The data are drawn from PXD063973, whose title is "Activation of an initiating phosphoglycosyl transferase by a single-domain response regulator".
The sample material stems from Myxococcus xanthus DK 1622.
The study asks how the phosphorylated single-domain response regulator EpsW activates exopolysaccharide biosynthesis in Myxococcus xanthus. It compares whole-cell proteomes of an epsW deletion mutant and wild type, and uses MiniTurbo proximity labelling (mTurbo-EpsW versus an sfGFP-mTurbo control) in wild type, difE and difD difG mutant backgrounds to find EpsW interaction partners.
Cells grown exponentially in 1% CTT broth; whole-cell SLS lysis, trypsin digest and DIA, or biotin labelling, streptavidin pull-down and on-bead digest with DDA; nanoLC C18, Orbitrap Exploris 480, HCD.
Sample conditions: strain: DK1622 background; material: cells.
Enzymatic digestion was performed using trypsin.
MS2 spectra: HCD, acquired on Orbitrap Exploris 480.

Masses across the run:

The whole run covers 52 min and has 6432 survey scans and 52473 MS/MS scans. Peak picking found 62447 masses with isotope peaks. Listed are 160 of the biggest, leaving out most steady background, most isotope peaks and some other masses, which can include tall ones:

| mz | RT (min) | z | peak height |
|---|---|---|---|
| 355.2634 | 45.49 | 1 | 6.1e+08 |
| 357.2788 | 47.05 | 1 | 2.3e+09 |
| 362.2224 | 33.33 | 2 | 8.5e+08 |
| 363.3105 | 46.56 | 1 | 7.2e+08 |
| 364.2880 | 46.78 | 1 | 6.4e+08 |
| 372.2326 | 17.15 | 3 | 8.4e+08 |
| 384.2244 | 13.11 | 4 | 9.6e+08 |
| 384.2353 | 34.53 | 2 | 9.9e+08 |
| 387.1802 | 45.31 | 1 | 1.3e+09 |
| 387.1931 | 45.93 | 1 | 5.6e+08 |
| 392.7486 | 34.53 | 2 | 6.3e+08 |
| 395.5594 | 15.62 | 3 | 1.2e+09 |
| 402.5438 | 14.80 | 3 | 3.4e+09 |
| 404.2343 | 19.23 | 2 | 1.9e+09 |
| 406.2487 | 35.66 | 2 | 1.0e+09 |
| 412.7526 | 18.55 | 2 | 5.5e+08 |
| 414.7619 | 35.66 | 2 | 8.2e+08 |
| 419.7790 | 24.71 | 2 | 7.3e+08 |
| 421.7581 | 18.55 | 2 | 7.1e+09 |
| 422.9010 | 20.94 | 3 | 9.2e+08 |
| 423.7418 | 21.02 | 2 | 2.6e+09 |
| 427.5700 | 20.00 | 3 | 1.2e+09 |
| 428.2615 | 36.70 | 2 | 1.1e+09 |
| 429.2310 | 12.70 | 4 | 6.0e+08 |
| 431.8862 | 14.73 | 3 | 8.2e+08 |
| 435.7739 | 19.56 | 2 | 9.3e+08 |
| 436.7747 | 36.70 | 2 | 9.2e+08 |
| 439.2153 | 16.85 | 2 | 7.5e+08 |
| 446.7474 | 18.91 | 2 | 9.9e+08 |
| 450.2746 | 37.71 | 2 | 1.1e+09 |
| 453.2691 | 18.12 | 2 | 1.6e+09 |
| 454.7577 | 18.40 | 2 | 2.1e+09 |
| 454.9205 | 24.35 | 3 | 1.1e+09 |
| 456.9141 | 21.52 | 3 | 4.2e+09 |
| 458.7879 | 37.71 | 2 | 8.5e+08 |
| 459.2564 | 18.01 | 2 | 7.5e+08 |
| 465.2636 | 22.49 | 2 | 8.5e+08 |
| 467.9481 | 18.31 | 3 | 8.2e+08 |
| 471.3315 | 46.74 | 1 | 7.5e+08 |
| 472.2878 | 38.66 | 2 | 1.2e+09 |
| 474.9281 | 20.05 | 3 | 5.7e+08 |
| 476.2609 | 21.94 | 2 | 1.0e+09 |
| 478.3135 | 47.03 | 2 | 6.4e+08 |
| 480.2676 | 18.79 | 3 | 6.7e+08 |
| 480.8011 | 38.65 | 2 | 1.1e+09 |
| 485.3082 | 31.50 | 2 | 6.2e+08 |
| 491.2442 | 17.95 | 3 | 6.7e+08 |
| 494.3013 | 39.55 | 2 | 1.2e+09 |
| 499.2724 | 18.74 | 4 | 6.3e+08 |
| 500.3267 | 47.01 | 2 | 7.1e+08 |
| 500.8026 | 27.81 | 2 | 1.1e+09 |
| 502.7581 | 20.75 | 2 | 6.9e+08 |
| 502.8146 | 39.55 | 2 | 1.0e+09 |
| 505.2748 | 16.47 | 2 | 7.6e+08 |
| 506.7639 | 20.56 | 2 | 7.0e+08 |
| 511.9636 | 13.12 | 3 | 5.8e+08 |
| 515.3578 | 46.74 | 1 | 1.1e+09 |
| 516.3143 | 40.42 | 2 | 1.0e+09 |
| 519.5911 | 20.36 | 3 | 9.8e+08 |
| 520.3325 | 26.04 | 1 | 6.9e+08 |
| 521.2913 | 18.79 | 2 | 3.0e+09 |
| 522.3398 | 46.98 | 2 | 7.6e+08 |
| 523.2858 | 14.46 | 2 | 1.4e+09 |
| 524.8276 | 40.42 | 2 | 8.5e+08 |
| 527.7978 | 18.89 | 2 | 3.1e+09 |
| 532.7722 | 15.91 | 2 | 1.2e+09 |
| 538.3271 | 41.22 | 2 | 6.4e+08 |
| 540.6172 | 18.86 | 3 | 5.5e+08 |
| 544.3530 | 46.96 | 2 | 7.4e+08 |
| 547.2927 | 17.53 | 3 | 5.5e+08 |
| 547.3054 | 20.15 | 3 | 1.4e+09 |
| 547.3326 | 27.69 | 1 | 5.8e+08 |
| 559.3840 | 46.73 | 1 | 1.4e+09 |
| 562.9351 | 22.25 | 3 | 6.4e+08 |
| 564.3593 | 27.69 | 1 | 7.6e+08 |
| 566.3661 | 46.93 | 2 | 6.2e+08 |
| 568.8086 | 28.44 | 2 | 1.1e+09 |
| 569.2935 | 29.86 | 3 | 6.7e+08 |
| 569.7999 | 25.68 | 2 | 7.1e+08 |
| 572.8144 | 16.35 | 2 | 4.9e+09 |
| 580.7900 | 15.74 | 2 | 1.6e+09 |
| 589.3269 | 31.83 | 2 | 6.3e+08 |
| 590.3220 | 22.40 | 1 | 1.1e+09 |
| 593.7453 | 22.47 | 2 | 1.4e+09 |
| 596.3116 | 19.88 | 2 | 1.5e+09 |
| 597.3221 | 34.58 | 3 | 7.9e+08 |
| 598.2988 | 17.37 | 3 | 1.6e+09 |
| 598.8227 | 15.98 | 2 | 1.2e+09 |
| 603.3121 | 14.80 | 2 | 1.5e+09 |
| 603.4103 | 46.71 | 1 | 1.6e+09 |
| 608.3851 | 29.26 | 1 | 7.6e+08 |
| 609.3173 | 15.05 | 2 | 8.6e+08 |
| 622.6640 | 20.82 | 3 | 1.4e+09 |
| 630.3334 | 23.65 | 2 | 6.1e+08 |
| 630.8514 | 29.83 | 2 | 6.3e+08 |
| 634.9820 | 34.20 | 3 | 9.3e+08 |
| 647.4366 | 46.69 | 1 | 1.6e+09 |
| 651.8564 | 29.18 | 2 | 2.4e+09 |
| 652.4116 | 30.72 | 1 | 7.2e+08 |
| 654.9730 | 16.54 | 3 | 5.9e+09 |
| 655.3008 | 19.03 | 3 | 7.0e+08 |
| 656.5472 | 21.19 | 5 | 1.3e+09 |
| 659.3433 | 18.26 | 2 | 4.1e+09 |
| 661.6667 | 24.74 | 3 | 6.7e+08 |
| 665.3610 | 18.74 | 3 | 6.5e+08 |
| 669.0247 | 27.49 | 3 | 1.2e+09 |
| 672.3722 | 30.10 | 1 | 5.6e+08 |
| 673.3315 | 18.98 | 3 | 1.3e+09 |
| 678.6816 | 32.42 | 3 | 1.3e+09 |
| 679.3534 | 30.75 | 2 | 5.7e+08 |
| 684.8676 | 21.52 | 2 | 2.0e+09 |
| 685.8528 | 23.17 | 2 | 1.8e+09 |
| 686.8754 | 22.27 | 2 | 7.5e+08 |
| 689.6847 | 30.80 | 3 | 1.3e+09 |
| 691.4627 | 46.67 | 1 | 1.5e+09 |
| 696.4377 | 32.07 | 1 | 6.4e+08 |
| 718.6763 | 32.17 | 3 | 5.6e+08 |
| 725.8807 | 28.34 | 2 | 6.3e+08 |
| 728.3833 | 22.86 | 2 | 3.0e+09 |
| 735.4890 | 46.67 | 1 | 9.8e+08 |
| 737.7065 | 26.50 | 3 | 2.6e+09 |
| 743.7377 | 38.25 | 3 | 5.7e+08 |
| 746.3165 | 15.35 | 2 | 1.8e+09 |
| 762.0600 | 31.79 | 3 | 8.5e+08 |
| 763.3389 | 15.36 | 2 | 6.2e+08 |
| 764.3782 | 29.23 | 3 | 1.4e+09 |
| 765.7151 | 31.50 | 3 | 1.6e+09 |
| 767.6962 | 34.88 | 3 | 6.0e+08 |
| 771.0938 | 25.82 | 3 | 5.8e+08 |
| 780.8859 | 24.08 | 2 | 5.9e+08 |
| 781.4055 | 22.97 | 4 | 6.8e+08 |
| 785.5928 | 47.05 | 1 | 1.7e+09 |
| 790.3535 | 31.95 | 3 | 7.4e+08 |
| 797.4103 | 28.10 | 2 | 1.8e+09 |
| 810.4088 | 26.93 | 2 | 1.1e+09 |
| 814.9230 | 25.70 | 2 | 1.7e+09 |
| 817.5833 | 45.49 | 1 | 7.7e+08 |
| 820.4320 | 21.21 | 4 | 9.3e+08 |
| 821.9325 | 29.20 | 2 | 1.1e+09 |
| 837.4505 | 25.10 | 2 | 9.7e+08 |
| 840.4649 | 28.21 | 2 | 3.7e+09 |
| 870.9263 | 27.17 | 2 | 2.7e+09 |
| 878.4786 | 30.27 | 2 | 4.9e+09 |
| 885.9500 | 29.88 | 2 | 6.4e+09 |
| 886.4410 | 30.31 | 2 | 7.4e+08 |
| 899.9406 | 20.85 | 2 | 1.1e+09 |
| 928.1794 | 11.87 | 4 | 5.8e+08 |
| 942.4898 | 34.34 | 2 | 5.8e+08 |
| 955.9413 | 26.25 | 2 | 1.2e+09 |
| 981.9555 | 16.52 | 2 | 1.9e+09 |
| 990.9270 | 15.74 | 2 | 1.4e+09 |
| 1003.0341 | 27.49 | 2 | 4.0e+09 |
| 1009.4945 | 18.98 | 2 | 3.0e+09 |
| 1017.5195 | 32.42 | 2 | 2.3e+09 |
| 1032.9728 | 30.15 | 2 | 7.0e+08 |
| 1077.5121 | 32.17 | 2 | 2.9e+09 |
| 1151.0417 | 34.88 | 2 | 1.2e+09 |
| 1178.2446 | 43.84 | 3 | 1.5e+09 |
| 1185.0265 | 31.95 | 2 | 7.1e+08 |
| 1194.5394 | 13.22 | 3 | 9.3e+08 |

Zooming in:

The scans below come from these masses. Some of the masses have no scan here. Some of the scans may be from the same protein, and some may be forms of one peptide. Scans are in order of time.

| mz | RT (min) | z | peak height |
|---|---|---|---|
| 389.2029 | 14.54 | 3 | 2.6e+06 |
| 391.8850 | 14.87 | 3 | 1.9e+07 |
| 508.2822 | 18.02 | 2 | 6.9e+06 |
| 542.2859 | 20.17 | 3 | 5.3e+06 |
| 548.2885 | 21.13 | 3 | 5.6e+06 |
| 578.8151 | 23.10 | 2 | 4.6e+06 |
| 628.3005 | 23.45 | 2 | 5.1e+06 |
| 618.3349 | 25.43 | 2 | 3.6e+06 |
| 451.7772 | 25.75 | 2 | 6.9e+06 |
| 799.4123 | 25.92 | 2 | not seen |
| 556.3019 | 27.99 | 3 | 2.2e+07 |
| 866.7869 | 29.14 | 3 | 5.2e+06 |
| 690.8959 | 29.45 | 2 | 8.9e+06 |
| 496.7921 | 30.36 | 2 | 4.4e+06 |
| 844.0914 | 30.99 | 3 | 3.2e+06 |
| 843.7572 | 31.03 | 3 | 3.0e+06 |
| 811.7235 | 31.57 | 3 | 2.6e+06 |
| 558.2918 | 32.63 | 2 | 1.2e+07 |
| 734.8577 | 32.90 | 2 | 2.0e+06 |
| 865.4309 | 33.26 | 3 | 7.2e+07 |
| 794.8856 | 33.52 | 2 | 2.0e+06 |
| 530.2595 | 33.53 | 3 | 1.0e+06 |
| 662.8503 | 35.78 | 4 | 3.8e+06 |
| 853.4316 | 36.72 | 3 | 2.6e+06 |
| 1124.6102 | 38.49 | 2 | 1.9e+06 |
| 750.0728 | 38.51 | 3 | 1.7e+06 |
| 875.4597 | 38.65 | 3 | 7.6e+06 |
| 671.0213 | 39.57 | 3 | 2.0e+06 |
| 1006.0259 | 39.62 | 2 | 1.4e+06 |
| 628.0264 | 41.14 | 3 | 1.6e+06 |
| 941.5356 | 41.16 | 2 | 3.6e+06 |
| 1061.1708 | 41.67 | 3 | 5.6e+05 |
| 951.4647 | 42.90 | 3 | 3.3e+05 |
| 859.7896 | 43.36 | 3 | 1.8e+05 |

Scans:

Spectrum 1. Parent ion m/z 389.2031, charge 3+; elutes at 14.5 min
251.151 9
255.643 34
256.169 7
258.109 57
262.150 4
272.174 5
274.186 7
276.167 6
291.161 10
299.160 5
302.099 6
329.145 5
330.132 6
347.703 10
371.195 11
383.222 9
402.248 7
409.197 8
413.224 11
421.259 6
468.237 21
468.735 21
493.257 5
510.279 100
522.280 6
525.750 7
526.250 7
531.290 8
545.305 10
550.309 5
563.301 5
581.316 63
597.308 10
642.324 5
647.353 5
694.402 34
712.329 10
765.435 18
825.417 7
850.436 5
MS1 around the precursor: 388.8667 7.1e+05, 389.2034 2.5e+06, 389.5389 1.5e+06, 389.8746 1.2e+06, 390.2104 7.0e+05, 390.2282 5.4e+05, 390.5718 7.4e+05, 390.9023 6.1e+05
Assignments: 276.167 = y2 +TR; 413.224 = y3 +H; 510.279 = y4 +P; 255.643 = y4 2+; 581.316 = y5 +A; 291.161 = y5 2+; 694.402 = y6 +L; 347.703 = y6 2+; 765.435 = y7 +A; 383.222 = y7 2+; 330.132 = b3 +DVD; 493.257 = y4-NH3; 563.301 = y5-H2O; 258.109 = internal DAA; 371.195 = internal DAAL
Leading candidate: DVDAALAPHTR
Estimated confidence: near certain
Protein: Polyketide synthase (MXAN_4527, Q1D3S8)

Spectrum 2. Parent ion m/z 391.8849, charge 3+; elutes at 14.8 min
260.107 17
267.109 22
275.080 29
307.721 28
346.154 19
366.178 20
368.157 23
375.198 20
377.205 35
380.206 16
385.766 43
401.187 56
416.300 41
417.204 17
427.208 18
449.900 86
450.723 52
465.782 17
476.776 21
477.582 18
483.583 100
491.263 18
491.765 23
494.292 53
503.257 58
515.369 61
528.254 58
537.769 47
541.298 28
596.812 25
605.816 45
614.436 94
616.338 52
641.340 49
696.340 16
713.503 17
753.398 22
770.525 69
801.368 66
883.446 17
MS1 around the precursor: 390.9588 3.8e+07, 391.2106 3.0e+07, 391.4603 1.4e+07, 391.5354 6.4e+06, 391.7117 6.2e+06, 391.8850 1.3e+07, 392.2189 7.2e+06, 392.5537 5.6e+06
Assignments: 416.300 = y3 +LKR; 515.369 = y4 +V; 614.436 = y5 +V; 307.721 = y5 2+; 713.503 = y6 +V; 770.525 = y7 +G; 385.766 = y7 2+; 465.782 = y8 2+ +C(cam); 494.292 = y9 2+ +G; 491.263 = b10-H2O 2+; 275.080 = internal GC(cam)G
Leading candidate: GEGC(cam)GVVVLKR
Estimated confidence: near certain
Protein: Polyketide synthase (MXAN_4527, Q1D3S8)
Likely also present: LTHEVVEHLQEAR (4+), giving 375.198 = y3; 503.257 = y4; 616.338 = y5; 753.398 = y6

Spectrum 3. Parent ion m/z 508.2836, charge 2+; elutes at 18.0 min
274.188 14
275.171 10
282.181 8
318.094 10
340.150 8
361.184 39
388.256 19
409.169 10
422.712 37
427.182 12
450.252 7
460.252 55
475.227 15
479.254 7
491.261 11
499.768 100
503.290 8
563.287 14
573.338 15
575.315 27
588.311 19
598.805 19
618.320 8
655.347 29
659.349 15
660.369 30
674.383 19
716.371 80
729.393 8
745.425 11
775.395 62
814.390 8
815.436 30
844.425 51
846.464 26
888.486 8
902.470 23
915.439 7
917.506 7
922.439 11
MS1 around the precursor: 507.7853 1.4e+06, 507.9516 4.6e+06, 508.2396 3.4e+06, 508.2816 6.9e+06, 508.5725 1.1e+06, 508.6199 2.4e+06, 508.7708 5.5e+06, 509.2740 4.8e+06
Assignments: 361.184 = y3 +DAR; 475.227 = y4 +N; 588.311 = y5 +I; 659.349 = y6 +A; 716.371 = y7 +G; 815.436 = y8 +V; 902.470 = y9 +S; 282.181 = b3-H2O; 499.768 = p-NH3 2+
Leading candidate: LSVGAINDAR
Estimated confidence: very likely
Protein: Polyketide synthase (MXAN_4527, Q1D3S8)
Likely also present: VATAVSELAR (2+), giving 575.315 = y5; 674.383 = y6; 745.425 = y7; 846.464 = y8; 917.506 = y9

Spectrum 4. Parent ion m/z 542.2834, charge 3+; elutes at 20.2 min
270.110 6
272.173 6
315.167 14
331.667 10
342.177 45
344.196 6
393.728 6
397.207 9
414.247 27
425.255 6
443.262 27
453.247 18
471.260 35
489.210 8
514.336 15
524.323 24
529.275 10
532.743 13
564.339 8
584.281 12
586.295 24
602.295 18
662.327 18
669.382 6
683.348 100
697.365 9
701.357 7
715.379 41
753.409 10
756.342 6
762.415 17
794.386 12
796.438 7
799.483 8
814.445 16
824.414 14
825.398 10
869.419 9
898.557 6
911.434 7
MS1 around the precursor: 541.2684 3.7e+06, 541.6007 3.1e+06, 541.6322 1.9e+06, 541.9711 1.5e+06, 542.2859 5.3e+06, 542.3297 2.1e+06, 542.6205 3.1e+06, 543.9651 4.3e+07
Assignments: 272.173 = y2 +PR; 414.247 = y4 +AA; 529.275 = y5 +D; 586.295 = y6 +G; 683.348 = y7 +P; 342.177 = y7 2+; 489.210 = b4; 602.295 = b5 +L; 715.379 = b6 +L; 814.445 = b7 +V; 794.386 = y8-NH3; 584.281 = b5-H2O; 697.365 = b6-H2O; 796.438 = b7-H2O; 270.110 = internal PGD
Leading candidate: SYHTLLVQPGDAAPR
Estimated confidence: very likely
Protein: Polyketide synthase (MXAN_4527, Q1D3S8)

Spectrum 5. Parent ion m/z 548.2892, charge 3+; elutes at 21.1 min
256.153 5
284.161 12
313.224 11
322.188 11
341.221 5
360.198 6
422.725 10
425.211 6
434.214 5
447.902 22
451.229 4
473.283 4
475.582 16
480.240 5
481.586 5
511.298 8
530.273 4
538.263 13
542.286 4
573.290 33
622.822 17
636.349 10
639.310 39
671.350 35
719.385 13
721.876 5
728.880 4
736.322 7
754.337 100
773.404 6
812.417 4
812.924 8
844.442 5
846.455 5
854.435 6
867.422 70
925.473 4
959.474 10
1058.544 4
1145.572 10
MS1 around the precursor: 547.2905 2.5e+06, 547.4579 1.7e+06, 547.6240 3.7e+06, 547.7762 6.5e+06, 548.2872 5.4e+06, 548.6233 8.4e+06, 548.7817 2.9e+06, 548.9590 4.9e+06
Assignments: 473.283 = y4; 636.349 = y5 +Y; 773.404 = y6 +H; 844.442 = y7 +A; 422.725 = y7 2+; 959.474 = y8 +D; 480.240 = y8 2+; 1058.544 = y9 +V; 1145.572 = y10 +S; 573.290 = y10 2+; 622.822 = y11 2+ +V; 671.350 = y12 2+ +P; 447.902 = y12 3+; 721.876 = y13 2+ +T; 481.586 = y13 3+; 284.161 = b3-H2O; 542.286 = p-H2O 3+
Leading candidate: LSTPVSVDAHYQGLR
Estimated confidence: near certain
Protein: Polyketide synthase (MXAN_4527, Q1D3S8)

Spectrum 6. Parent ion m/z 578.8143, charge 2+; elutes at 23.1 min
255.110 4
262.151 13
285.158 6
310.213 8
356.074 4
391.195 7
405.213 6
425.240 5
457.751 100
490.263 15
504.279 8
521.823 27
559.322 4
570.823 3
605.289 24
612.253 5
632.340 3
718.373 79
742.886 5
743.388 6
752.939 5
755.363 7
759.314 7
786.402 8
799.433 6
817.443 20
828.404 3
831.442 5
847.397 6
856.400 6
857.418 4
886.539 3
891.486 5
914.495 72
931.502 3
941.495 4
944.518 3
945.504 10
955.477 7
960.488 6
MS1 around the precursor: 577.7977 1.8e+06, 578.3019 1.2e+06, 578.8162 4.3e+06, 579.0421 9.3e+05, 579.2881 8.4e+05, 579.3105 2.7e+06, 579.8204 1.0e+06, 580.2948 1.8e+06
Assignments: 262.151 = y2 +SR; 391.195 = y3 +E; 490.263 = y4 +V; 605.289 = y5 +D; 718.373 = y6 +L; 817.443 = y7 +V; 914.495 = y8 +P; 457.751 = y8 2+; 799.433 = y7-H2O; 310.213 = internal PVL; 425.240 = internal PVLD
Leading candidate: LEPVLDVESR
Estimated confidence: near certain
Protein: Polyketide synthase (MXAN_4527, Q1D3S8)

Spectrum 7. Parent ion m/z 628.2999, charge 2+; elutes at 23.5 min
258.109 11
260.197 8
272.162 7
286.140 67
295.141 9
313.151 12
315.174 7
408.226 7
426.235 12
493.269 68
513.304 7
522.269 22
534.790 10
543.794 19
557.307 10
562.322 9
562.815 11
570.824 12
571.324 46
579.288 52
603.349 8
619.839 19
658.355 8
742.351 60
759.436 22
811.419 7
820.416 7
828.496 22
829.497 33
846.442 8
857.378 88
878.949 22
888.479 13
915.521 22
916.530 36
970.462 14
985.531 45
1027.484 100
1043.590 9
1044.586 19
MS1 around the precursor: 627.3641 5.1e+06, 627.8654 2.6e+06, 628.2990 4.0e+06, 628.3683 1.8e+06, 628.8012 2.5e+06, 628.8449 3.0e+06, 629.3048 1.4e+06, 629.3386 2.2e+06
Assignments: 522.269 = y4; 579.288 = y5 +G; 742.351 = y6 +Y; 857.378 = y7 +D; 970.462 = y8 +L; 1027.484 = y9 +G; 286.140 = b3 +DIG
Leading candidate: DIGLDYGPSYR
Estimated confidence: near certain
Protein: Polyketide synthase (MXAN_4527, Q1D3S8)
Likely also present: LPQSPTALGLTR (2+), giving 426.235 = b4; 828.496 = y8; 915.521 = y9; 1043.590 = y10

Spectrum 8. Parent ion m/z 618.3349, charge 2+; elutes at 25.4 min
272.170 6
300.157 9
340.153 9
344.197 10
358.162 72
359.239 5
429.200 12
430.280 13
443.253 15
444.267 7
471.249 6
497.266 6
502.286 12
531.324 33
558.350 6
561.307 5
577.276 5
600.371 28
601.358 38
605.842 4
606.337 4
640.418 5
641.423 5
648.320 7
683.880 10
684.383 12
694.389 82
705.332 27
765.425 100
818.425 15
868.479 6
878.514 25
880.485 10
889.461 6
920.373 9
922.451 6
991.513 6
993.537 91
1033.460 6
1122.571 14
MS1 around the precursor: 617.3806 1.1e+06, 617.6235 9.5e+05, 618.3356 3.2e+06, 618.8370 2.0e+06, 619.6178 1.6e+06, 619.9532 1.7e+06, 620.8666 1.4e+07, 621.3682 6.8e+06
Assignments: 359.239 = y3 +ALR; 430.280 = y4 +A; 531.324 = y5 +T; 694.389 = y6 +Y; 765.425 = y7 +A; 878.514 = y8 +L; 993.537 = y9 +D; 497.266 = y9 2+; 1122.571 = y10 +E; 358.162 = b3 +LED; 471.249 = b4 +L; 705.332 = b6 +AY; 340.153 = b3-H2O; 443.253 = a4; 300.157 = internal DLA; 429.200 = internal EDLA
Leading candidate: LEDLAYTAALR
Estimated confidence: near certain
Protein: Polyketide synthase (MXAN_4527, Q1D3S8)

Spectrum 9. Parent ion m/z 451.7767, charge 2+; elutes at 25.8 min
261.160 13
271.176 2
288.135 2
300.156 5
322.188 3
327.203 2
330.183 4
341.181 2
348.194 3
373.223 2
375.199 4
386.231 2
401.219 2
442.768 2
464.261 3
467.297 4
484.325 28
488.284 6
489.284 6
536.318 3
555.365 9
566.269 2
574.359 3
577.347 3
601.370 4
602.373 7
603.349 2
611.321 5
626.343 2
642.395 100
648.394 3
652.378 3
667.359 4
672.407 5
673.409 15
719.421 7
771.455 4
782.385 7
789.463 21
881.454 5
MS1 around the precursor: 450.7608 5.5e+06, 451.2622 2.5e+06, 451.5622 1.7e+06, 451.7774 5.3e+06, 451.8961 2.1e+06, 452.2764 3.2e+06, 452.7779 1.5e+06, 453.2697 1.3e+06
Assignments: 484.325 = y4; 555.365 = y5 +A; 642.395 = y6 +S; 789.463 = y7 +F; 261.160 = b2 +LF; 348.194 = b3 +S; 271.176 = y2-NH3; 467.297 = y4-NH3; 771.455 = y7-H2O; 386.231 = y7-H2O 2+; 330.183 = b3-H2O; 401.219 = b4-H2O; 442.768 = p-H2O 2+
Leading candidate: LFSAPVLR
Estimated confidence: near certain
Protein: Polyketide synthase (MXAN_4527, Q1D3S8)
Likely also present: MPDKVDMTIFR (3+), giving 322.188 = y2; 536.318 = y4; 667.359 = y5; 782.385 = y6; 881.454 = y7

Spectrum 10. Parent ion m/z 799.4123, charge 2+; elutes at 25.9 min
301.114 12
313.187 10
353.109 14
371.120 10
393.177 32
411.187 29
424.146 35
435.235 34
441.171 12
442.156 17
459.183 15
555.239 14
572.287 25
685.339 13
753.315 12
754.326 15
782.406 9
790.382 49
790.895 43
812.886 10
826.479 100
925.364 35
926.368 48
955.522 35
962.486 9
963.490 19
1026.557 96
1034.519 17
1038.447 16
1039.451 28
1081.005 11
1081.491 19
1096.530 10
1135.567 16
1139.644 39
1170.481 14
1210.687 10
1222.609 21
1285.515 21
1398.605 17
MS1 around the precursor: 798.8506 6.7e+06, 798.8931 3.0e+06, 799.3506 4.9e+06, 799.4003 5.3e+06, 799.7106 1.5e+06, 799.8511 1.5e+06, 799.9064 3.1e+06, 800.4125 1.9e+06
Assignments: 826.479 = y8; 955.522 = y9 +E; 1026.557 = y10 +A; 1139.644 = y11 +I; 1210.687 = y12 +A; 301.114 = b3 +QGD; 459.183 = b5 +SA; 371.120 = b4-NH3; 441.171 = b5-H2O; 442.156 = b5-NH3; 555.239 = b6-NH3; 790.895 = p-NH3 2+
Leading candidate: QGDSAIAEPAGLEALR
Estimated confidence: very likely
Protein: Polyketide synthase (MXAN_4527, Q1D3S8)
Likely also present: QALDMLGDSDDFNR (2+), giving 313.187 = b3; 753.315 = y6; 925.364 = y8; 1038.447 = y9

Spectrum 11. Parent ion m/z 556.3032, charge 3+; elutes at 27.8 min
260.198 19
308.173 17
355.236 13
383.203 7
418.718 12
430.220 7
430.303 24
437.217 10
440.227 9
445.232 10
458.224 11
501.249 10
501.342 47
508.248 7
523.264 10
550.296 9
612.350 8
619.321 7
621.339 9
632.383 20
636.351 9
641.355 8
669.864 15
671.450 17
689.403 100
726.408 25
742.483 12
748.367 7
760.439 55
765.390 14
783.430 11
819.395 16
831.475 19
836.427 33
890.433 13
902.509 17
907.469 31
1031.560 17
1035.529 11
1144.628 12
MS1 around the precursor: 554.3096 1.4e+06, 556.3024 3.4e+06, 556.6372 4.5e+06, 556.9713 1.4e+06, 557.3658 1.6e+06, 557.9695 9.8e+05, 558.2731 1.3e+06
Assignments: 260.198 = y2 +IK; 430.303 = y4 +GL; 501.342 = y5 +A; 632.383 = y6 +M; 689.403 = y7 +G; 760.439 = y8 +A; 831.475 = y9 +A; 902.509 = y10 +A; 1031.560 = y11 +E; 641.355 = y13 2+ +HL; 669.864 = y14 2+ +G; 726.408 = y15 2+ +I; 783.430 = y16 2+ +N; 523.264 = b5; 636.351 = b6 +L; 765.390 = b7 +E; 383.203 = b7 2+; 836.427 = b8 +A; 418.718 = b8 2+; 907.469 = b9 +A; 1035.529 = b11 +AG; 619.321 = b6-NH3; 748.367 = b7-NH3; 819.395 = b8-NH3; 890.433 = b9-NH3; 445.232 = b9-H2O 2+; 550.296 = p-H2O 3+; 308.173 = internal IGH; 355.236 = internal AGLI; 437.217 = internal GHLE
Leading candidate: TNIGHLEAAAGMAGLIK
Estimated confidence: near certain
Protein: Polyketide synthase (MXAN_4527, Q1D3S8)

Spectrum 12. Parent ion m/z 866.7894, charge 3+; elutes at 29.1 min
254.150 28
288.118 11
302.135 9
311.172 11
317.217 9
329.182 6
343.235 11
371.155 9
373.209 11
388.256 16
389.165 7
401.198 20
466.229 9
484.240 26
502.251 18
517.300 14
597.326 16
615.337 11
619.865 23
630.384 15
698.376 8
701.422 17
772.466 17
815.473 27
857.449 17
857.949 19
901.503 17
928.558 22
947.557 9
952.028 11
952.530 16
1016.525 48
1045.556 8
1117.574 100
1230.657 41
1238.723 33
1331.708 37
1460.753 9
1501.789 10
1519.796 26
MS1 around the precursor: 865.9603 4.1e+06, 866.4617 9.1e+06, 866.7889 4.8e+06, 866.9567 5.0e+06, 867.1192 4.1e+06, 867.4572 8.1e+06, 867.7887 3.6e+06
Assignments: 815.473 = y7; 928.558 = y8 +L; 1238.723 = y11 +PNV; 619.865 = y11 2+; 329.182 = b4; 311.172 = b4-H2O
Leading candidate: ASAVNQDGGSTGLTTPNVLSQQALIR
Estimated confidence: toss-up
Protein: Polyketide synthase (MXAN_4527, Q1D3S8), if the peptide is right

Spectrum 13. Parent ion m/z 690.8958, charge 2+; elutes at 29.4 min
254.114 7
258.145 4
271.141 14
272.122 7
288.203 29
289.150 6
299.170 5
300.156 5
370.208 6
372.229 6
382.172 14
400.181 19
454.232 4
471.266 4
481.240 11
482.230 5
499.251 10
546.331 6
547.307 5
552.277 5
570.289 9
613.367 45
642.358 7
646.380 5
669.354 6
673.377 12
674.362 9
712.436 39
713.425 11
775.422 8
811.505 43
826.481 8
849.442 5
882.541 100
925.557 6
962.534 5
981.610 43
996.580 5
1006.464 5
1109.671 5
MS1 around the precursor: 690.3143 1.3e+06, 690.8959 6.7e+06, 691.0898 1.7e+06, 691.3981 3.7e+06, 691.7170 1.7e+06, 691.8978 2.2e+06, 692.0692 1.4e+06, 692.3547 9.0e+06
Assignments: 288.203 = y2 +LR; 613.367 = y5 +PLD; 712.436 = y6 +V; 811.505 = y7 +V; 882.541 = y8 +A; 981.610 = y9 +V; 1109.671 = y10 +Q; 272.122 = b3 +EAA; 400.181 = b4 +Q; 499.251 = b5 +V; 570.289 = b6 +A; 669.354 = b7 +V; 546.331 = y10-H2O 2+; 254.114 = b3-H2O; 382.172 = b4-H2O; 481.240 = b5-H2O; 552.277 = b6-H2O; 271.141 = internal AAQ; 299.170 = internal AQV; 370.208 = internal AAQV
Leading candidate: EAAQVAVVPLDLR
Estimated confidence: near certain
Protein: Polyketide synthase (MXAN_4527, Q1D3S8)

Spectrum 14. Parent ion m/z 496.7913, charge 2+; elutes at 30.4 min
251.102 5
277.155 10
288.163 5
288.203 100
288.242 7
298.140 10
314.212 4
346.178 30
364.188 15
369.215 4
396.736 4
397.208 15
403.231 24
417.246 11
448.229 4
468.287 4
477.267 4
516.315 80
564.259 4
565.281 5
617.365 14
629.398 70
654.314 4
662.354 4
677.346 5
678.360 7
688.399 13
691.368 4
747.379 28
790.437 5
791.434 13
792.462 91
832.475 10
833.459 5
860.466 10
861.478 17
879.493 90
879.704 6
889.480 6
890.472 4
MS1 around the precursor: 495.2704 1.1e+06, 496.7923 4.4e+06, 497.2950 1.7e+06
Assignments: 288.203 = y2 +LR; 403.231 = y3 +D; 516.315 = y4 +L; 629.398 = y5 +L; 792.462 = y6 +Y; 396.736 = y6 2+; 879.493 = y7 +S; 364.188 = b3 +LSY; 477.267 = b4 +L; 861.478 = y7-H2O; 346.178 = b3-H2O; 251.102 = internal SY; 277.155 = internal YL
Leading candidate: LSYLLDLR
Estimated confidence: near certain
Protein: Polyketide synthase (MXAN_4527, Q1D3S8)

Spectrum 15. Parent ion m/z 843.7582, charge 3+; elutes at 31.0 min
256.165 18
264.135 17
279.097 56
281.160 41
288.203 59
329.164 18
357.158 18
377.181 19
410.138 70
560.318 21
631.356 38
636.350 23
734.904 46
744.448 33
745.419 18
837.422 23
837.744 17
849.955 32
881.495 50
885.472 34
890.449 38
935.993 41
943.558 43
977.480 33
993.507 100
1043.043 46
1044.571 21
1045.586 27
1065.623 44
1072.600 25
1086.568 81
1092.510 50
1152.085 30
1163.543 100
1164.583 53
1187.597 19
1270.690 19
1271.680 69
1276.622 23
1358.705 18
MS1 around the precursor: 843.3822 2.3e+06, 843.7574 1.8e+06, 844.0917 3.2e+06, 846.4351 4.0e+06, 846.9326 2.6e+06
Assignments: 288.203 = y2 +LR; 560.318 = y5 +GQS; 631.356 = y6 +A; 744.448 = y7 +L; 881.495 = y8 +H; 1065.623 = y10 +AL; 849.955 = y16 2+; 885.472 = y17 2+ +A; 935.993 = y18 2+ +T; 993.507 = y19 2+ +D; 1043.043 = y20 2+ +V; 1086.568 = y21 2+ +S; 1152.085 = y22 2+ +M; 1187.597 = y23 2+ +A; 357.158 = b4; 329.164 = a4; 837.422 = p-H2O 3+; 837.744 = p-NH3 3+
Leading candidate: GPAMSVDTAC(cam)SSSLVALHLAGQSLR at M+1
Estimated confidence: near certain
Protein: Polyketide synthase (MXAN_4527, Q1D3S8)

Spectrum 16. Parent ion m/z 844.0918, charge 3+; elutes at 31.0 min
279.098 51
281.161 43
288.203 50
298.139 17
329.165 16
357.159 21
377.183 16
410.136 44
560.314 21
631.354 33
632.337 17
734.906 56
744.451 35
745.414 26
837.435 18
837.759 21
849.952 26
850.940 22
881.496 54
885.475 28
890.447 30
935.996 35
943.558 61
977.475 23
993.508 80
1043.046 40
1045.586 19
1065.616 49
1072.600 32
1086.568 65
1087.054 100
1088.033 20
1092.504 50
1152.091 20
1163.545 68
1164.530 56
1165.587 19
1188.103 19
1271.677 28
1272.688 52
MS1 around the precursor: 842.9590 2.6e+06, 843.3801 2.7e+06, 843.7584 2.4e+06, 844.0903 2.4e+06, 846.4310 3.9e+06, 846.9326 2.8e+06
Assignments: 288.203 = y2 +LR; 560.314 = y5 +GQS; 631.354 = y6 +A; 881.496 = y8 +HL; 1065.616 = y10 +AL; 849.952 = y16 2+; 885.475 = y17 2+ +A; 935.996 = y18 2+ +T; 993.508 = y19 2+ +D; 1043.046 = y20 2+ +V; 1086.568 = y21 2+ +S; 1152.091 = y22 2+ +M; 357.159 = b4; 329.165 = a4; 837.759 = p-NH3 3+
Leading candidate: GPAMSVDTAC(cam)SSSLVALHLAGQSLR at M+2
Estimated confidence: near certain
Protein: Polyketide synthase (MXAN_4527, Q1D3S8)

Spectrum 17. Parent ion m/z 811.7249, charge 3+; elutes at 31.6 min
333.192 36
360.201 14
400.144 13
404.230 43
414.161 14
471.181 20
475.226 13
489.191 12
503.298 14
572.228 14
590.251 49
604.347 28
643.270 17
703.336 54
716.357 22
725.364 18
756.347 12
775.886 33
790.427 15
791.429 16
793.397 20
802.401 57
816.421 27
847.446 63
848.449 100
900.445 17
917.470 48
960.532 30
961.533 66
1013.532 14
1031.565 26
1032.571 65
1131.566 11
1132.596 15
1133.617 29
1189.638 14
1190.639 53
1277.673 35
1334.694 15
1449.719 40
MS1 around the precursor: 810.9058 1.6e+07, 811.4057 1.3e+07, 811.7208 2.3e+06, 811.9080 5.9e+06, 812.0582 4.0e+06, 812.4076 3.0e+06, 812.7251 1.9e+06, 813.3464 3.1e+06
Assignments: 360.201 = y3 +QGR; 475.226 = y4 +D; 590.251 = y5 +D; 703.336 = y6 +L; 816.421 = y7 +L; 917.470 = y8 +T; 1131.566 = y10 +DV; 900.445 = b11; 1013.532 = b12 +I
Leading candidate: IVN(deam)GAASGASAIEC(cam)DVTLLDDQGR
Estimated confidence: likely
Protein: Polyketide synthase (MXAN_4527, Q1D3S8), if the peptide is right

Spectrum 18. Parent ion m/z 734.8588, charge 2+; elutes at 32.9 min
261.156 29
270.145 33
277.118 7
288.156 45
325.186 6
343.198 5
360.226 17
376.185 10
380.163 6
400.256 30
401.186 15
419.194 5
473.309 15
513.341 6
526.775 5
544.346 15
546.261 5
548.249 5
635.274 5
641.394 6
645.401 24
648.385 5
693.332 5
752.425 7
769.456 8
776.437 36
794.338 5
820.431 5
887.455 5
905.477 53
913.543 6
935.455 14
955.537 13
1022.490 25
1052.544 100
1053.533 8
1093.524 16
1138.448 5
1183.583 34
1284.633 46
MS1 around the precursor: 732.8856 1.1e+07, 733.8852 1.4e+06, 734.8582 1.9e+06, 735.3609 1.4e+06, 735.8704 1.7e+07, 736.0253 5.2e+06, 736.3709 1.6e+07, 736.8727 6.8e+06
Assignments: 648.385 = y6; 820.431 = y8 +GD; 935.455 = y9 +N(deam); 1022.490 = y10 +S; 1093.524 = y11 +A; 376.185 = b3 +DLF
Leading candidate: DLFASN(deam)GDFAAALR
Estimated confidence: very likely
Protein: Polyketide synthase (MXAN_4527, Q1D3S8)

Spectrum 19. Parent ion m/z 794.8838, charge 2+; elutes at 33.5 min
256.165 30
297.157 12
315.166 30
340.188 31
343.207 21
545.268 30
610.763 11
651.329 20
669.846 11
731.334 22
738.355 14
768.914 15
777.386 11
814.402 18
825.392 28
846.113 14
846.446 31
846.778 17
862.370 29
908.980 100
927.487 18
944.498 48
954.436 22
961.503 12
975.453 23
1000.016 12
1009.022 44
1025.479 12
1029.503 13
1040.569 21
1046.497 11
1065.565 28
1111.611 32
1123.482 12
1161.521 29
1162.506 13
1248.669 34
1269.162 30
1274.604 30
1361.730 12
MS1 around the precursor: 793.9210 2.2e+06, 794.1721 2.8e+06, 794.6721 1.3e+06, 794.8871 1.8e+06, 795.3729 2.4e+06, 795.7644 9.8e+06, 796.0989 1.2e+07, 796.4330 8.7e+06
Assignments: 545.268 = y5; 731.334 = y7 +AD; 862.370 = y8 +M; 975.453 = y9 +L; 1046.497 = y10 +A; 1161.521 = y11 +D; 1274.604 = y12 +I; 315.166 = b3 +NSI; 297.157 = b3-H2O
Leading candidate: NSIIDALMADGPESR
Estimated confidence: near certain
Protein: Polyketide synthase (MXAN_4527, Q1D3S8)
Likely also present: AAILEAPTAADIHALIVQEDARP (3+), giving 256.165 = b3; 343.207 = y3; 814.402 = y7; 927.487 = y8; 1040.569 = y9; 1111.611 = y10; 1248.669 = y11

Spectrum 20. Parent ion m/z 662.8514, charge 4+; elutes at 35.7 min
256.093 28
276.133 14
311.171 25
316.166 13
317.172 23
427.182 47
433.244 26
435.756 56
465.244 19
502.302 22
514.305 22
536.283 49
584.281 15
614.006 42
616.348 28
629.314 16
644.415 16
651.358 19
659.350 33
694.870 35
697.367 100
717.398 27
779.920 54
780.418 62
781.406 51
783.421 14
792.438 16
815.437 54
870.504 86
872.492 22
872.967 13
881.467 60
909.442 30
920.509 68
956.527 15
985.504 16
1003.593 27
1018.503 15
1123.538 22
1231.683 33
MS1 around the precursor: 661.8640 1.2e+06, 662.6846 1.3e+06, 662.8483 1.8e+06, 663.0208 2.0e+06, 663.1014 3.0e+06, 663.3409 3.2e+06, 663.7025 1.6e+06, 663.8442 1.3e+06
Assignments: 514.305 = y4; 651.358 = y5 +H; 1018.503 = y8 +THE; 659.350 = y11 2+ +SVI; 694.870 = y12 2+ +A; 779.920 = y14 2+ +GL; 815.437 = y15 2+ +A; 920.509 = y17 2+ +PL; 614.006 = y17 3+; 717.398 = y21 3+; 792.438 = y24 3+ +PGA; 317.172 = y5-H2O 2+; 256.093 = b3-H2O; 311.171 = internal APAA; 465.244 = internal PGAPAA; 780.418 = y14 2+ 13C
Leading candidate: DSAPGAPAAAPLAGLASVITHEHPELR
Estimated confidence: very likely
Protein: Polyketide synthase (MXAN_4527, Q1D3S8)

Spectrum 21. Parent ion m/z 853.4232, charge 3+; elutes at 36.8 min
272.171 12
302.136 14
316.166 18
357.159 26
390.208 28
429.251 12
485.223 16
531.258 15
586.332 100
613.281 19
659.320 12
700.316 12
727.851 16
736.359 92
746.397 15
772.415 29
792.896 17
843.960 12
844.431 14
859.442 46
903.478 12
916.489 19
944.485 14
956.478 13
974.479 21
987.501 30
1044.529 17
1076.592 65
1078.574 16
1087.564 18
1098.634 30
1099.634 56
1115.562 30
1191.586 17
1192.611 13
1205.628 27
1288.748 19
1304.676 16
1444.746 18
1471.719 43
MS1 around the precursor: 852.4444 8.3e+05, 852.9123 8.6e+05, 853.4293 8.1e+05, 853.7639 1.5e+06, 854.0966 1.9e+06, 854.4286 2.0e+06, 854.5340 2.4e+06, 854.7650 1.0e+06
Assignments: 390.208 = y3 +SQR; 586.332 = y5 +PV; 772.415 = y6 +W; 859.442 = y7 +S; 987.501 = y8 +Q; 1115.562 = y9 +Q; 1471.719 = y12 +PMQ; 736.359 = y12 2+; 792.896 = y13 2+ +I; 659.320 = b6; 974.479 = b9 +PFA; 1087.564 = b10 +I; 727.851 = y12-NH3 2+; 956.478 = b9-H2O; 316.166 = internal PFA; 357.159 = internal PMQ; 429.251 = internal PFAI
Leading candidate: ISIEDTPFAIPMQQQSWPVSQR
Estimated confidence: very likely
Protein: Polyketide synthase (MXAN_4527, Q1D3S8)

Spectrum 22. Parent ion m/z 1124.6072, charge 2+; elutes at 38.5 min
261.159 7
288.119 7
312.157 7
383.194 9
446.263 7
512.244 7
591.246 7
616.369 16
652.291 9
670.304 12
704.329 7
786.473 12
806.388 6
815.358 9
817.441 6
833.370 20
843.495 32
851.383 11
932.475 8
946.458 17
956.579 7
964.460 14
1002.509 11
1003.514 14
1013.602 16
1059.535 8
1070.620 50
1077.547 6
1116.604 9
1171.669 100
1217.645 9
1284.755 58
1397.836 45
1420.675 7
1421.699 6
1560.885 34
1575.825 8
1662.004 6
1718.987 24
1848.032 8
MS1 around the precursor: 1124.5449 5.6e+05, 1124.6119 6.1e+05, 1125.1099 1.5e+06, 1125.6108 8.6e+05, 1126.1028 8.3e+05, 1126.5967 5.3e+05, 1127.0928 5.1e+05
Assignments: 446.263 = y4; 616.369 = y6 +GL; 786.473 = y8 +GL; 843.495 = y9 +G; 956.579 = y10 +L; 1013.602 = y11 +G; 1070.620 = y12 +G; 1171.669 = y13 +T; 1284.755 = y14 +I; 1397.836 = y15 +L; 1560.885 = y16 +Y; 1718.987 = y18 +GT; 1848.032 = y19 +E; 851.383 = b8; 964.460 = b9 +L; 1077.547 = b10 +I; 312.157 = b3-H2O; 383.194 = b4-H2O; 670.304 = b7-H2O; 833.370 = b8-H2O; 946.458 = b9-H2O; 1059.535 = b10-H2O; 288.119 = internal SAE
Leading candidate: ELSAEGTYLITGGLGGLGLEVAK
Estimated confidence: near certain
Protein: Polyketide synthase (MXAN_4527, Q1D3S8)

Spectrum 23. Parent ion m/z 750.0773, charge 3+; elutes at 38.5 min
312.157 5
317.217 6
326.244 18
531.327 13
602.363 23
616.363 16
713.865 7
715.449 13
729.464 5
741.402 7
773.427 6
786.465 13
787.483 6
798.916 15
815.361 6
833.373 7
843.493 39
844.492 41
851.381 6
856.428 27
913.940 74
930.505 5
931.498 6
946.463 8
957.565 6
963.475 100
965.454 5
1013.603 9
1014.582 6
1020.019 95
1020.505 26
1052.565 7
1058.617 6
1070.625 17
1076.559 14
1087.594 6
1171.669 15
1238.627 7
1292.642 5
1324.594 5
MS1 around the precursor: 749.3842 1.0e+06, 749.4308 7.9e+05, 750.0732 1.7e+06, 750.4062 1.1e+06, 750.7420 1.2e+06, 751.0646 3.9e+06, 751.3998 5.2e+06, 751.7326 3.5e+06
The same neutral mass as scan 22, in a different charge state and at about the same time. The peaks in common include that scan's b8, y6, y8, y9, y11, y12 and y13.
Assignments: 317.217 = y3 +VAK; 616.363 = y6 +GLE; 729.464 = y7 +L; 786.465 = y8 +G; 843.493 = y9 +G; 1013.603 = y11 +GL; 1070.625 = y12 +G; 1171.669 = y13 +T; 851.381 = b8; 1292.642 = b13; 312.157 = b3-H2O; 833.373 = b8-H2O; 946.463 = b9-H2O; 844.492 = y9 13C
Leading candidate: ELSAEGTYLITGGLGGLGLEVAK
Estimated confidence: very likely
Protein: Polyketide synthase (MXAN_4527, Q1D3S8)

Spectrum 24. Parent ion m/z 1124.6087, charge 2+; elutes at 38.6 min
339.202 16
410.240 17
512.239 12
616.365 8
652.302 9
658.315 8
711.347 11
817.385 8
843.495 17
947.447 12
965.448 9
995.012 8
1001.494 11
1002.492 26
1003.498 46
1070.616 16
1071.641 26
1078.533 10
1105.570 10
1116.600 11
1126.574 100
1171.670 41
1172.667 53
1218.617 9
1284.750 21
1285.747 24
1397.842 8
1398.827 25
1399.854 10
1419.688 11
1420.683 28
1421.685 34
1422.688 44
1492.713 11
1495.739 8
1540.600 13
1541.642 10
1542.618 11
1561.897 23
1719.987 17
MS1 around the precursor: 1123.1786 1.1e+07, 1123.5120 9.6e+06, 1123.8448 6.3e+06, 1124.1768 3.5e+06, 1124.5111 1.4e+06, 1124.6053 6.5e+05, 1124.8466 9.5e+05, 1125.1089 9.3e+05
The same precursor as scan 22 and at about the same time. The peaks in common include that scan's y6, y9, y12, y13, y14 and y15.
Assignments: 616.365 = y6; 843.495 = y9 +GGL; 1070.616 = y12 +GGL; 1171.670 = y13 +T; 1284.750 = y14 +I; 1397.842 = y15 +L; 512.239 = b5-H2O; 1172.667 = y13 13C; 1285.747 = y14 13C
Leading candidate: ELSAEGTYLITGGLGGLGLEVAK
Estimated confidence: very likely
Protein: Polyketide synthase (MXAN_4527, Q1D3S8)

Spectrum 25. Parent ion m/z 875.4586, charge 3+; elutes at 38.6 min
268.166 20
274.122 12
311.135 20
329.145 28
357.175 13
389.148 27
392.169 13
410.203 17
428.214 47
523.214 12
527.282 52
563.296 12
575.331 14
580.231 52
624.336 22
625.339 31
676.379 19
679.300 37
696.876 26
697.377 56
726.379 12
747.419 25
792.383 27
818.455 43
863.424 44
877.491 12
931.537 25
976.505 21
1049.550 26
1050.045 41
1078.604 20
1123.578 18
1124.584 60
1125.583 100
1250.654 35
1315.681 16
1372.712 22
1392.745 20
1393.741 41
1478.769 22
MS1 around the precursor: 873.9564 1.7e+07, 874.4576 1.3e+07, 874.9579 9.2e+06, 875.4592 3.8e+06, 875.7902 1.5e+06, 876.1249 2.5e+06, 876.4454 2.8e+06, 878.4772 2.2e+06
Assignments: 392.169 = y3 +GC(cam)R; 523.214 = y4 +M; 580.231 = y5 +G; 679.300 = y6 +V; 792.383 = y7 +I; 863.424 = y8 +A; 976.505 = y9 +L; 1315.681 = y12 +PEL; 1372.712 = y13 +G; 1049.550 = y21 2+; 329.145 = b3 +EAQ; 428.214 = b4 +V; 527.282 = b5 +V; 624.336 = b6 +P; 1124.584 = b12; 311.135 = b3-H2O; 410.203 = b4-H2O; 268.166 = internal VPA; 1050.045 = y21 2+ 13C
Leading candidate: EAQVVPAVGTTAQGPELLAIVGMGC(cam)R
Estimated confidence: near certain
Protein: Polyketide synthase (MXAN_4527, Q1D3S8)
Likely also present: LC(cam)DLGDFLAATGPVFR (2+), giving 274.122 = b2; 389.148 = b3; 575.331 = y5; 676.379 = y6; 818.455 = y8; 931.537 = y9; 1078.604 = y10; 1250.654 = y12; 1478.769 = y14

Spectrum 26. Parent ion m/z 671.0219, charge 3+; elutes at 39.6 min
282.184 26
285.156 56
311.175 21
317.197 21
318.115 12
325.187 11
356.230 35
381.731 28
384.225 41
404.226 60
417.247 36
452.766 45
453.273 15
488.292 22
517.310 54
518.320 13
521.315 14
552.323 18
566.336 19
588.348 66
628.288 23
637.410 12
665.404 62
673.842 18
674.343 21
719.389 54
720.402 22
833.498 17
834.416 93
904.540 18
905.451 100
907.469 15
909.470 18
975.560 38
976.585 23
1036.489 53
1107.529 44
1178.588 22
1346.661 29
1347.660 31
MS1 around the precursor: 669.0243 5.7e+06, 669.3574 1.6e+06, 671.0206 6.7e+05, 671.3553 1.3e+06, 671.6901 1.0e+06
Assignments: 317.197 = y3 +AAR; 404.226 = y4 +S; 517.310 = y5 +L; 588.348 = y6 +A; 719.389 = y7 +M; 834.416 = y8 +D; 905.451 = y9 +A; 1036.489 = y10 +M; 1107.529 = y11 +A; 1178.588 = y12 +A; 1346.661 = y14 +PA; 673.842 = y14 2+; 285.156 = b3 +VQG; 384.225 = b4 +V; 552.323 = b6 +PA; 665.404 = b7 +L; 833.498 = b9 +PA; 904.540 = b10 +A; 975.560 = b11 +A; 356.230 = a4; 282.184 = internal PAL; 311.175 = internal PAAA; 318.115 = internal MAD; 325.187 = internal GVPA; 674.343 = y14 2+ 13C; 1347.660 = y14 13C
Leading candidate: VQGVPALPAAAMADMALSAAR
Estimated confidence: near certain
Protein: Polyketide synthase (MXAN_4527, Q1D3S8)

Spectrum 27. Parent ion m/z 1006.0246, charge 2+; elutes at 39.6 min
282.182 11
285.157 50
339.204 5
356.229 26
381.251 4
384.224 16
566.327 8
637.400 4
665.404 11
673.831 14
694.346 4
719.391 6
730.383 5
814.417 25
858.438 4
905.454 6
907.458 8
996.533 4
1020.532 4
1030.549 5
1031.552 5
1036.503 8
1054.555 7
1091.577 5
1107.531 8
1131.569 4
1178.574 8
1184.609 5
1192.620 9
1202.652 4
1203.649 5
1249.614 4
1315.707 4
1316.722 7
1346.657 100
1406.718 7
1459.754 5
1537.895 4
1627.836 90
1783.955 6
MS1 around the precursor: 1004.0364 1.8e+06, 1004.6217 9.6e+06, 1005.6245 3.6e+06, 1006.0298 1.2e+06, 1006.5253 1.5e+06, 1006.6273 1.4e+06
The same neutral mass as scan 26, at another charge and at about the same time. Recurring here: scan 26's b7, y7, y9, y10, y11, y12, y14 and y14 2+.
Assignments: 719.391 = y7; 905.454 = y9 +AD; 1036.503 = y10 +M; 1107.531 = y11 +A; 1178.574 = y12 +A; 1249.614 = y13 +A; 1346.657 = y14 +P; 673.831 = y14 2+; 1459.754 = y15 +L; 730.383 = y15 2+; 1627.836 = y17 +PA; 814.417 = y17 2+; 285.157 = b3 +VQG; 384.224 = b4 +V; 665.404 = b7 +PAL; 356.229 = a4; 282.182 = internal PAL; 381.251 = internal VPAL
Leading candidate: VQGVPALPAAAMADMALSAAR
Estimated confidence: near certain
Protein: Polyketide synthase (MXAN_4527, Q1D3S8)

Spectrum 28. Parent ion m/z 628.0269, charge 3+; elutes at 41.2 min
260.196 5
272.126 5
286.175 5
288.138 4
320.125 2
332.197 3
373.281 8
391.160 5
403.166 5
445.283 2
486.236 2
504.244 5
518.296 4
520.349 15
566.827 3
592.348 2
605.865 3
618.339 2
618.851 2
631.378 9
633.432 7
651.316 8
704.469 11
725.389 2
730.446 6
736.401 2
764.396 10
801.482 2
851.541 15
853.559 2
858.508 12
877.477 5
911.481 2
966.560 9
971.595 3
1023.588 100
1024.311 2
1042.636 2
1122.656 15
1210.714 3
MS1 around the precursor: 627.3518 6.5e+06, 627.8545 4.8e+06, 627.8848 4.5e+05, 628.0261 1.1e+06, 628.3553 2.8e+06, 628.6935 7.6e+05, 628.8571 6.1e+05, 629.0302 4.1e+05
Assignments: 518.296 = y4; 631.378 = y5 +L; 730.446 = y6 +V; 801.482 = y7 +A; 858.508 = y8 +G; 971.595 = y9 +L; 1042.636 = y10 +A; 1210.714 = y12 +PA; 605.865 = y12 2+; 286.175 = b3 +SVV; 911.481 = b10
Leading candidate: SVVLSGEPAALGAVLETLR
Estimated confidence: near certain
Protein: Polyketide synthase (MXAN_4527, Q1D3S8)
Likely also present: MVGDFAIFLLK (2+), giving 260.196 = y2; 288.138 = b3; 373.281 = y3; 403.166 = b4; 520.349 = y4; 633.432 = y5; 704.469 = y6; 851.541 = y7; 1023.588 = y9; 1122.656 = y10

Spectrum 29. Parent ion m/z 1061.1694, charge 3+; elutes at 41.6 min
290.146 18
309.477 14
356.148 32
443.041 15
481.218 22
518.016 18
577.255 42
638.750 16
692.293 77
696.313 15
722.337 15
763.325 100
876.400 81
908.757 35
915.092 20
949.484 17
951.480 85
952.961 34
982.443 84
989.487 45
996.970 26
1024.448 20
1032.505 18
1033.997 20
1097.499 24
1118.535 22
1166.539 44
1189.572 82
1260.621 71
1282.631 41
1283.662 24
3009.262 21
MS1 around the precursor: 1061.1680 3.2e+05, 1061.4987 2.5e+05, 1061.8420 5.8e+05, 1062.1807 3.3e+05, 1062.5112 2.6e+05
Assignments: 290.146 = y2 +DR; 577.255 = y5 +SAE; 692.293 = y6 +D; 763.325 = y7 +A; 876.400 = y8 +L; 989.487 = y9 +L; 1118.535 = y10 +E; 1189.572 = y11 +A; 1260.621 = y12 +A; 696.313 = b6; 982.443 = b9 +SAQ; 1166.539 = b11 +PS; 996.970 = b19 2+; 1032.505 = b20 2+ +A; 356.148 = internal PEE
Leading candidate: C(cam)AHVDLSAQPSPEEVTSLAAELLADSAEDR
Estimated confidence: very likely
Protein: Polyketide synthase (MXAN_4527, Q1D3S8)

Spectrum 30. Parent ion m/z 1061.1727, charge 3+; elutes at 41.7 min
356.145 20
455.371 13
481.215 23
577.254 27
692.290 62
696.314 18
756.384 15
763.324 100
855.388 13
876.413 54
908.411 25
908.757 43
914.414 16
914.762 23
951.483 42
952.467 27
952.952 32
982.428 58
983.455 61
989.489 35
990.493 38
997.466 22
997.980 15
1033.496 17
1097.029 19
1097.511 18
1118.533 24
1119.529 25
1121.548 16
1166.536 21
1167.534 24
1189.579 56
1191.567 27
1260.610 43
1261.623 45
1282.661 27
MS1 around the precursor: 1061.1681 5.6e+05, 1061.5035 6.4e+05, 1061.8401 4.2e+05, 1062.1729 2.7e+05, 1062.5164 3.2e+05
Same precursor as scan 29 and at about the same time. Shared peaks include scan 29's y5, y6, y7, y8, y9, y10, y11 and y12.
Assignments: 577.254 = y5; 692.290 = y6 +D; 763.324 = y7 +A; 876.413 = y8 +L; 989.489 = y9 +L; 1118.533 = y10 +E; 1189.579 = y11 +A; 1260.610 = y12 +A; 696.314 = b6; 982.428 = b9 +SAQ; 1166.536 = b11 +PS; 1097.029 = b21 2+; 1191.567 = y23-NH3 2+; 952.952 = b18-NH3 2+; 356.145 = internal PEE; 990.493 = y9 13C; 1119.529 = y10 13C; 1167.534 = b11 13C; 1261.623 = y12 13C
Leading candidate: C(cam)AHVDLSAQPSPEEVTSLAAELLADSAEDR
Estimated confidence: very likely
Protein: Polyketide synthase (MXAN_4527, Q1D3S8)

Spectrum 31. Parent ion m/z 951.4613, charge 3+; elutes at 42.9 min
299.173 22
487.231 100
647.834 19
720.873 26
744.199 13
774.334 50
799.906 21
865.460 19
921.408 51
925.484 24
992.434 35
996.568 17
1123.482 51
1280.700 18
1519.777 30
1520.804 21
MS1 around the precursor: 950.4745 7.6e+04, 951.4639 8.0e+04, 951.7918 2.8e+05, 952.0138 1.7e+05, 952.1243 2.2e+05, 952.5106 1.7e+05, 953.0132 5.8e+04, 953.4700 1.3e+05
Assignments: 774.334 = y6; 921.408 = y7 +F; 992.434 = y8 +A; 1123.482 = y9 +M
Leading candidate: QTLGAPVSLEEVSFSALMAFPEDEER
Estimated confidence: toss-up
Protein: Polyketide synthase (MXAN_4527, Q1D3S8), if the peptide is right

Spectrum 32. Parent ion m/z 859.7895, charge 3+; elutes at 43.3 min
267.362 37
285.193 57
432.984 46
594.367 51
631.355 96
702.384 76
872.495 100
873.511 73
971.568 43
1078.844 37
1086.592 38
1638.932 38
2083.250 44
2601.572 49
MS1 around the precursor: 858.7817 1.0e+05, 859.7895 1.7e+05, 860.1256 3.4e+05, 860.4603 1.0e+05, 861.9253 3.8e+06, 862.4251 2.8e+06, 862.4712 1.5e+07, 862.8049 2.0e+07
Assignments: 631.355 = y6; 702.384 = y7 +A; 872.495 = y9 +GL; 971.568 = y10 +V; 1086.592 = y11 +D; 594.367 = b7
Leading candidate: AAGLPALSVNWGPWADVGLAAVATNR
Estimated confidence: toss-up
Protein: Polyketide synthase (MXAN_4527, Q1D3S8), if the peptide is right

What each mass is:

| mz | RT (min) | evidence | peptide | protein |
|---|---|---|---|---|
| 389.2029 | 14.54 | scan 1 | DVDAALAPHTR | Polyketide synthase (Q1D3S8) |
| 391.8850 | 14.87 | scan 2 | GEGC(cam)GVVVLKR | Polyketide synthase (Q1D3S8) |
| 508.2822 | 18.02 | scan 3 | LSVGAINDAR | Polyketide synthase (Q1D3S8) |
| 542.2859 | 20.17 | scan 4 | SYHTLLVQPGDAAPR | Polyketide synthase (Q1D3S8) |
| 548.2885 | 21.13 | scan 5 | LSTPVSVDAHYQGLR | Polyketide synthase (Q1D3S8) |
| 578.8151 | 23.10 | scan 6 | LEPVLDVESR | Polyketide synthase (Q1D3S8) |
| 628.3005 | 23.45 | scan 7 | DIGLDYGPSYR | Polyketide synthase (Q1D3S8) |
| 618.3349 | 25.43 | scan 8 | LEDLAYTAALR | Polyketide synthase (Q1D3S8) |
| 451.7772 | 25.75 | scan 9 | LFSAPVLR | Polyketide synthase (Q1D3S8) |
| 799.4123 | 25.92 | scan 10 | QGDSAIAEPAGLEALR | Polyketide synthase (Q1D3S8) |
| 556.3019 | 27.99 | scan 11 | TNIGHLEAAAGMAGLIK | Polyketide synthase (Q1D3S8) |
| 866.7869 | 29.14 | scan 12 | ASAVNQDGGSTGLTTPNVLSQQALIR (uncertain) | Polyketide synthase (Q1D3S8), if the peptide is right |
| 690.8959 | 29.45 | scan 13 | EAAQVAVVPLDLR | Polyketide synthase (Q1D3S8) |
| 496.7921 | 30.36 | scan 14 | LSYLLDLR | Polyketide synthase (Q1D3S8) |
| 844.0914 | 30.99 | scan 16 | GPAMSVDTAC(cam)SSSLVALHLAGQSLR at M+2 | Polyketide synthase (Q1D3S8) |
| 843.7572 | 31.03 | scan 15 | GPAMSVDTAC(cam)SSSLVALHLAGQSLR at M+1 | Polyketide synthase (Q1D3S8) |
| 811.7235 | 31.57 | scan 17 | IVN(deam)GAASGASAIEC(cam)DVTLLDDQGR (uncertain) | Polyketide synthase (Q1D3S8), if the peptide is right |
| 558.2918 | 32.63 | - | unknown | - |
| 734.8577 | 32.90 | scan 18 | DLFASN(deam)GDFAAALR | Polyketide synthase (Q1D3S8) |
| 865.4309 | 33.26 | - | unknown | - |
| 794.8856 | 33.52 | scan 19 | NSIIDALMADGPESR | Polyketide synthase (Q1D3S8) |
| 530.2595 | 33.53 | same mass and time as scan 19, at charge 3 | NSIIDALMADGPESR | Polyketide synthase (Q1D3S8) |
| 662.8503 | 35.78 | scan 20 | DSAPGAPAAAPLAGLASVITHEHPELR | Polyketide synthase (Q1D3S8) |
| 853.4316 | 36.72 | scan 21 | ISIEDTPFAIPMQQQSWPVSQR | Polyketide synthase (Q1D3S8) |
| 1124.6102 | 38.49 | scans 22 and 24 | ELSAEGTYLITGGLGGLGLEVAK | Polyketide synthase (Q1D3S8) |
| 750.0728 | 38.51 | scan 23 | ELSAEGTYLITGGLGGLGLEVAK | Polyketide synthase (Q1D3S8) |
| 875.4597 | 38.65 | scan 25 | EAQVVPAVGTTAQGPELLAIVGMGC(cam)R | Polyketide synthase (Q1D3S8) |
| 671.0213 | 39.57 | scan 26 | VQGVPALPAAAMADMALSAAR | Polyketide synthase (Q1D3S8) |
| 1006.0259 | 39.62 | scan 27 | VQGVPALPAAAMADMALSAAR | Polyketide synthase (Q1D3S8) |
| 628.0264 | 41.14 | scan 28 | SVVLSGEPAALGAVLETLR | Polyketide synthase (Q1D3S8) |
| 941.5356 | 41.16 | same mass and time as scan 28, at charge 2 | SVVLSGEPAALGAVLETLR | Polyketide synthase (Q1D3S8) |
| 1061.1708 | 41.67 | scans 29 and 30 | C(cam)AHVDLSAQPSPEEVTSLAAELLADSAEDR | Polyketide synthase (Q1D3S8) |
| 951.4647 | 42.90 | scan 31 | QTLGAPVSLEEVSFSALMAFPEDEER (uncertain) | Polyketide synthase (Q1D3S8), if the peptide is right |
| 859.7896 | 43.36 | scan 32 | AAGLPALSVNWGPWADVGLAAVATNR (uncertain) | Polyketide synthase (Q1D3S8), if the peptide is right |

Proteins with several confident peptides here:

- Scans 1, 2, 3, 4, 5, 6, 7, 8, 9, 10, 11, 13, 14, 15, 16, 18, 19, 20, 21, 22, 23, 24, 25, 26, 27, 28, 29 and 30: 23 peptides of Polyketide synthase (MXAN_4527, Q1D3S8). These scans cover residues 959-979, 1023-1030, 1049-1064, 1067-1092, 1376-1432, 1459-1481, 1680-1692, 1813-1822, 1831-1856, 1994-2026, 2075-2085, 2182-2198, 2221-2242, 2298-2323, 2386-2425 and 2520-2548 of its 5182 residues. Scans 12, 17, 31 and 32 may belong here too.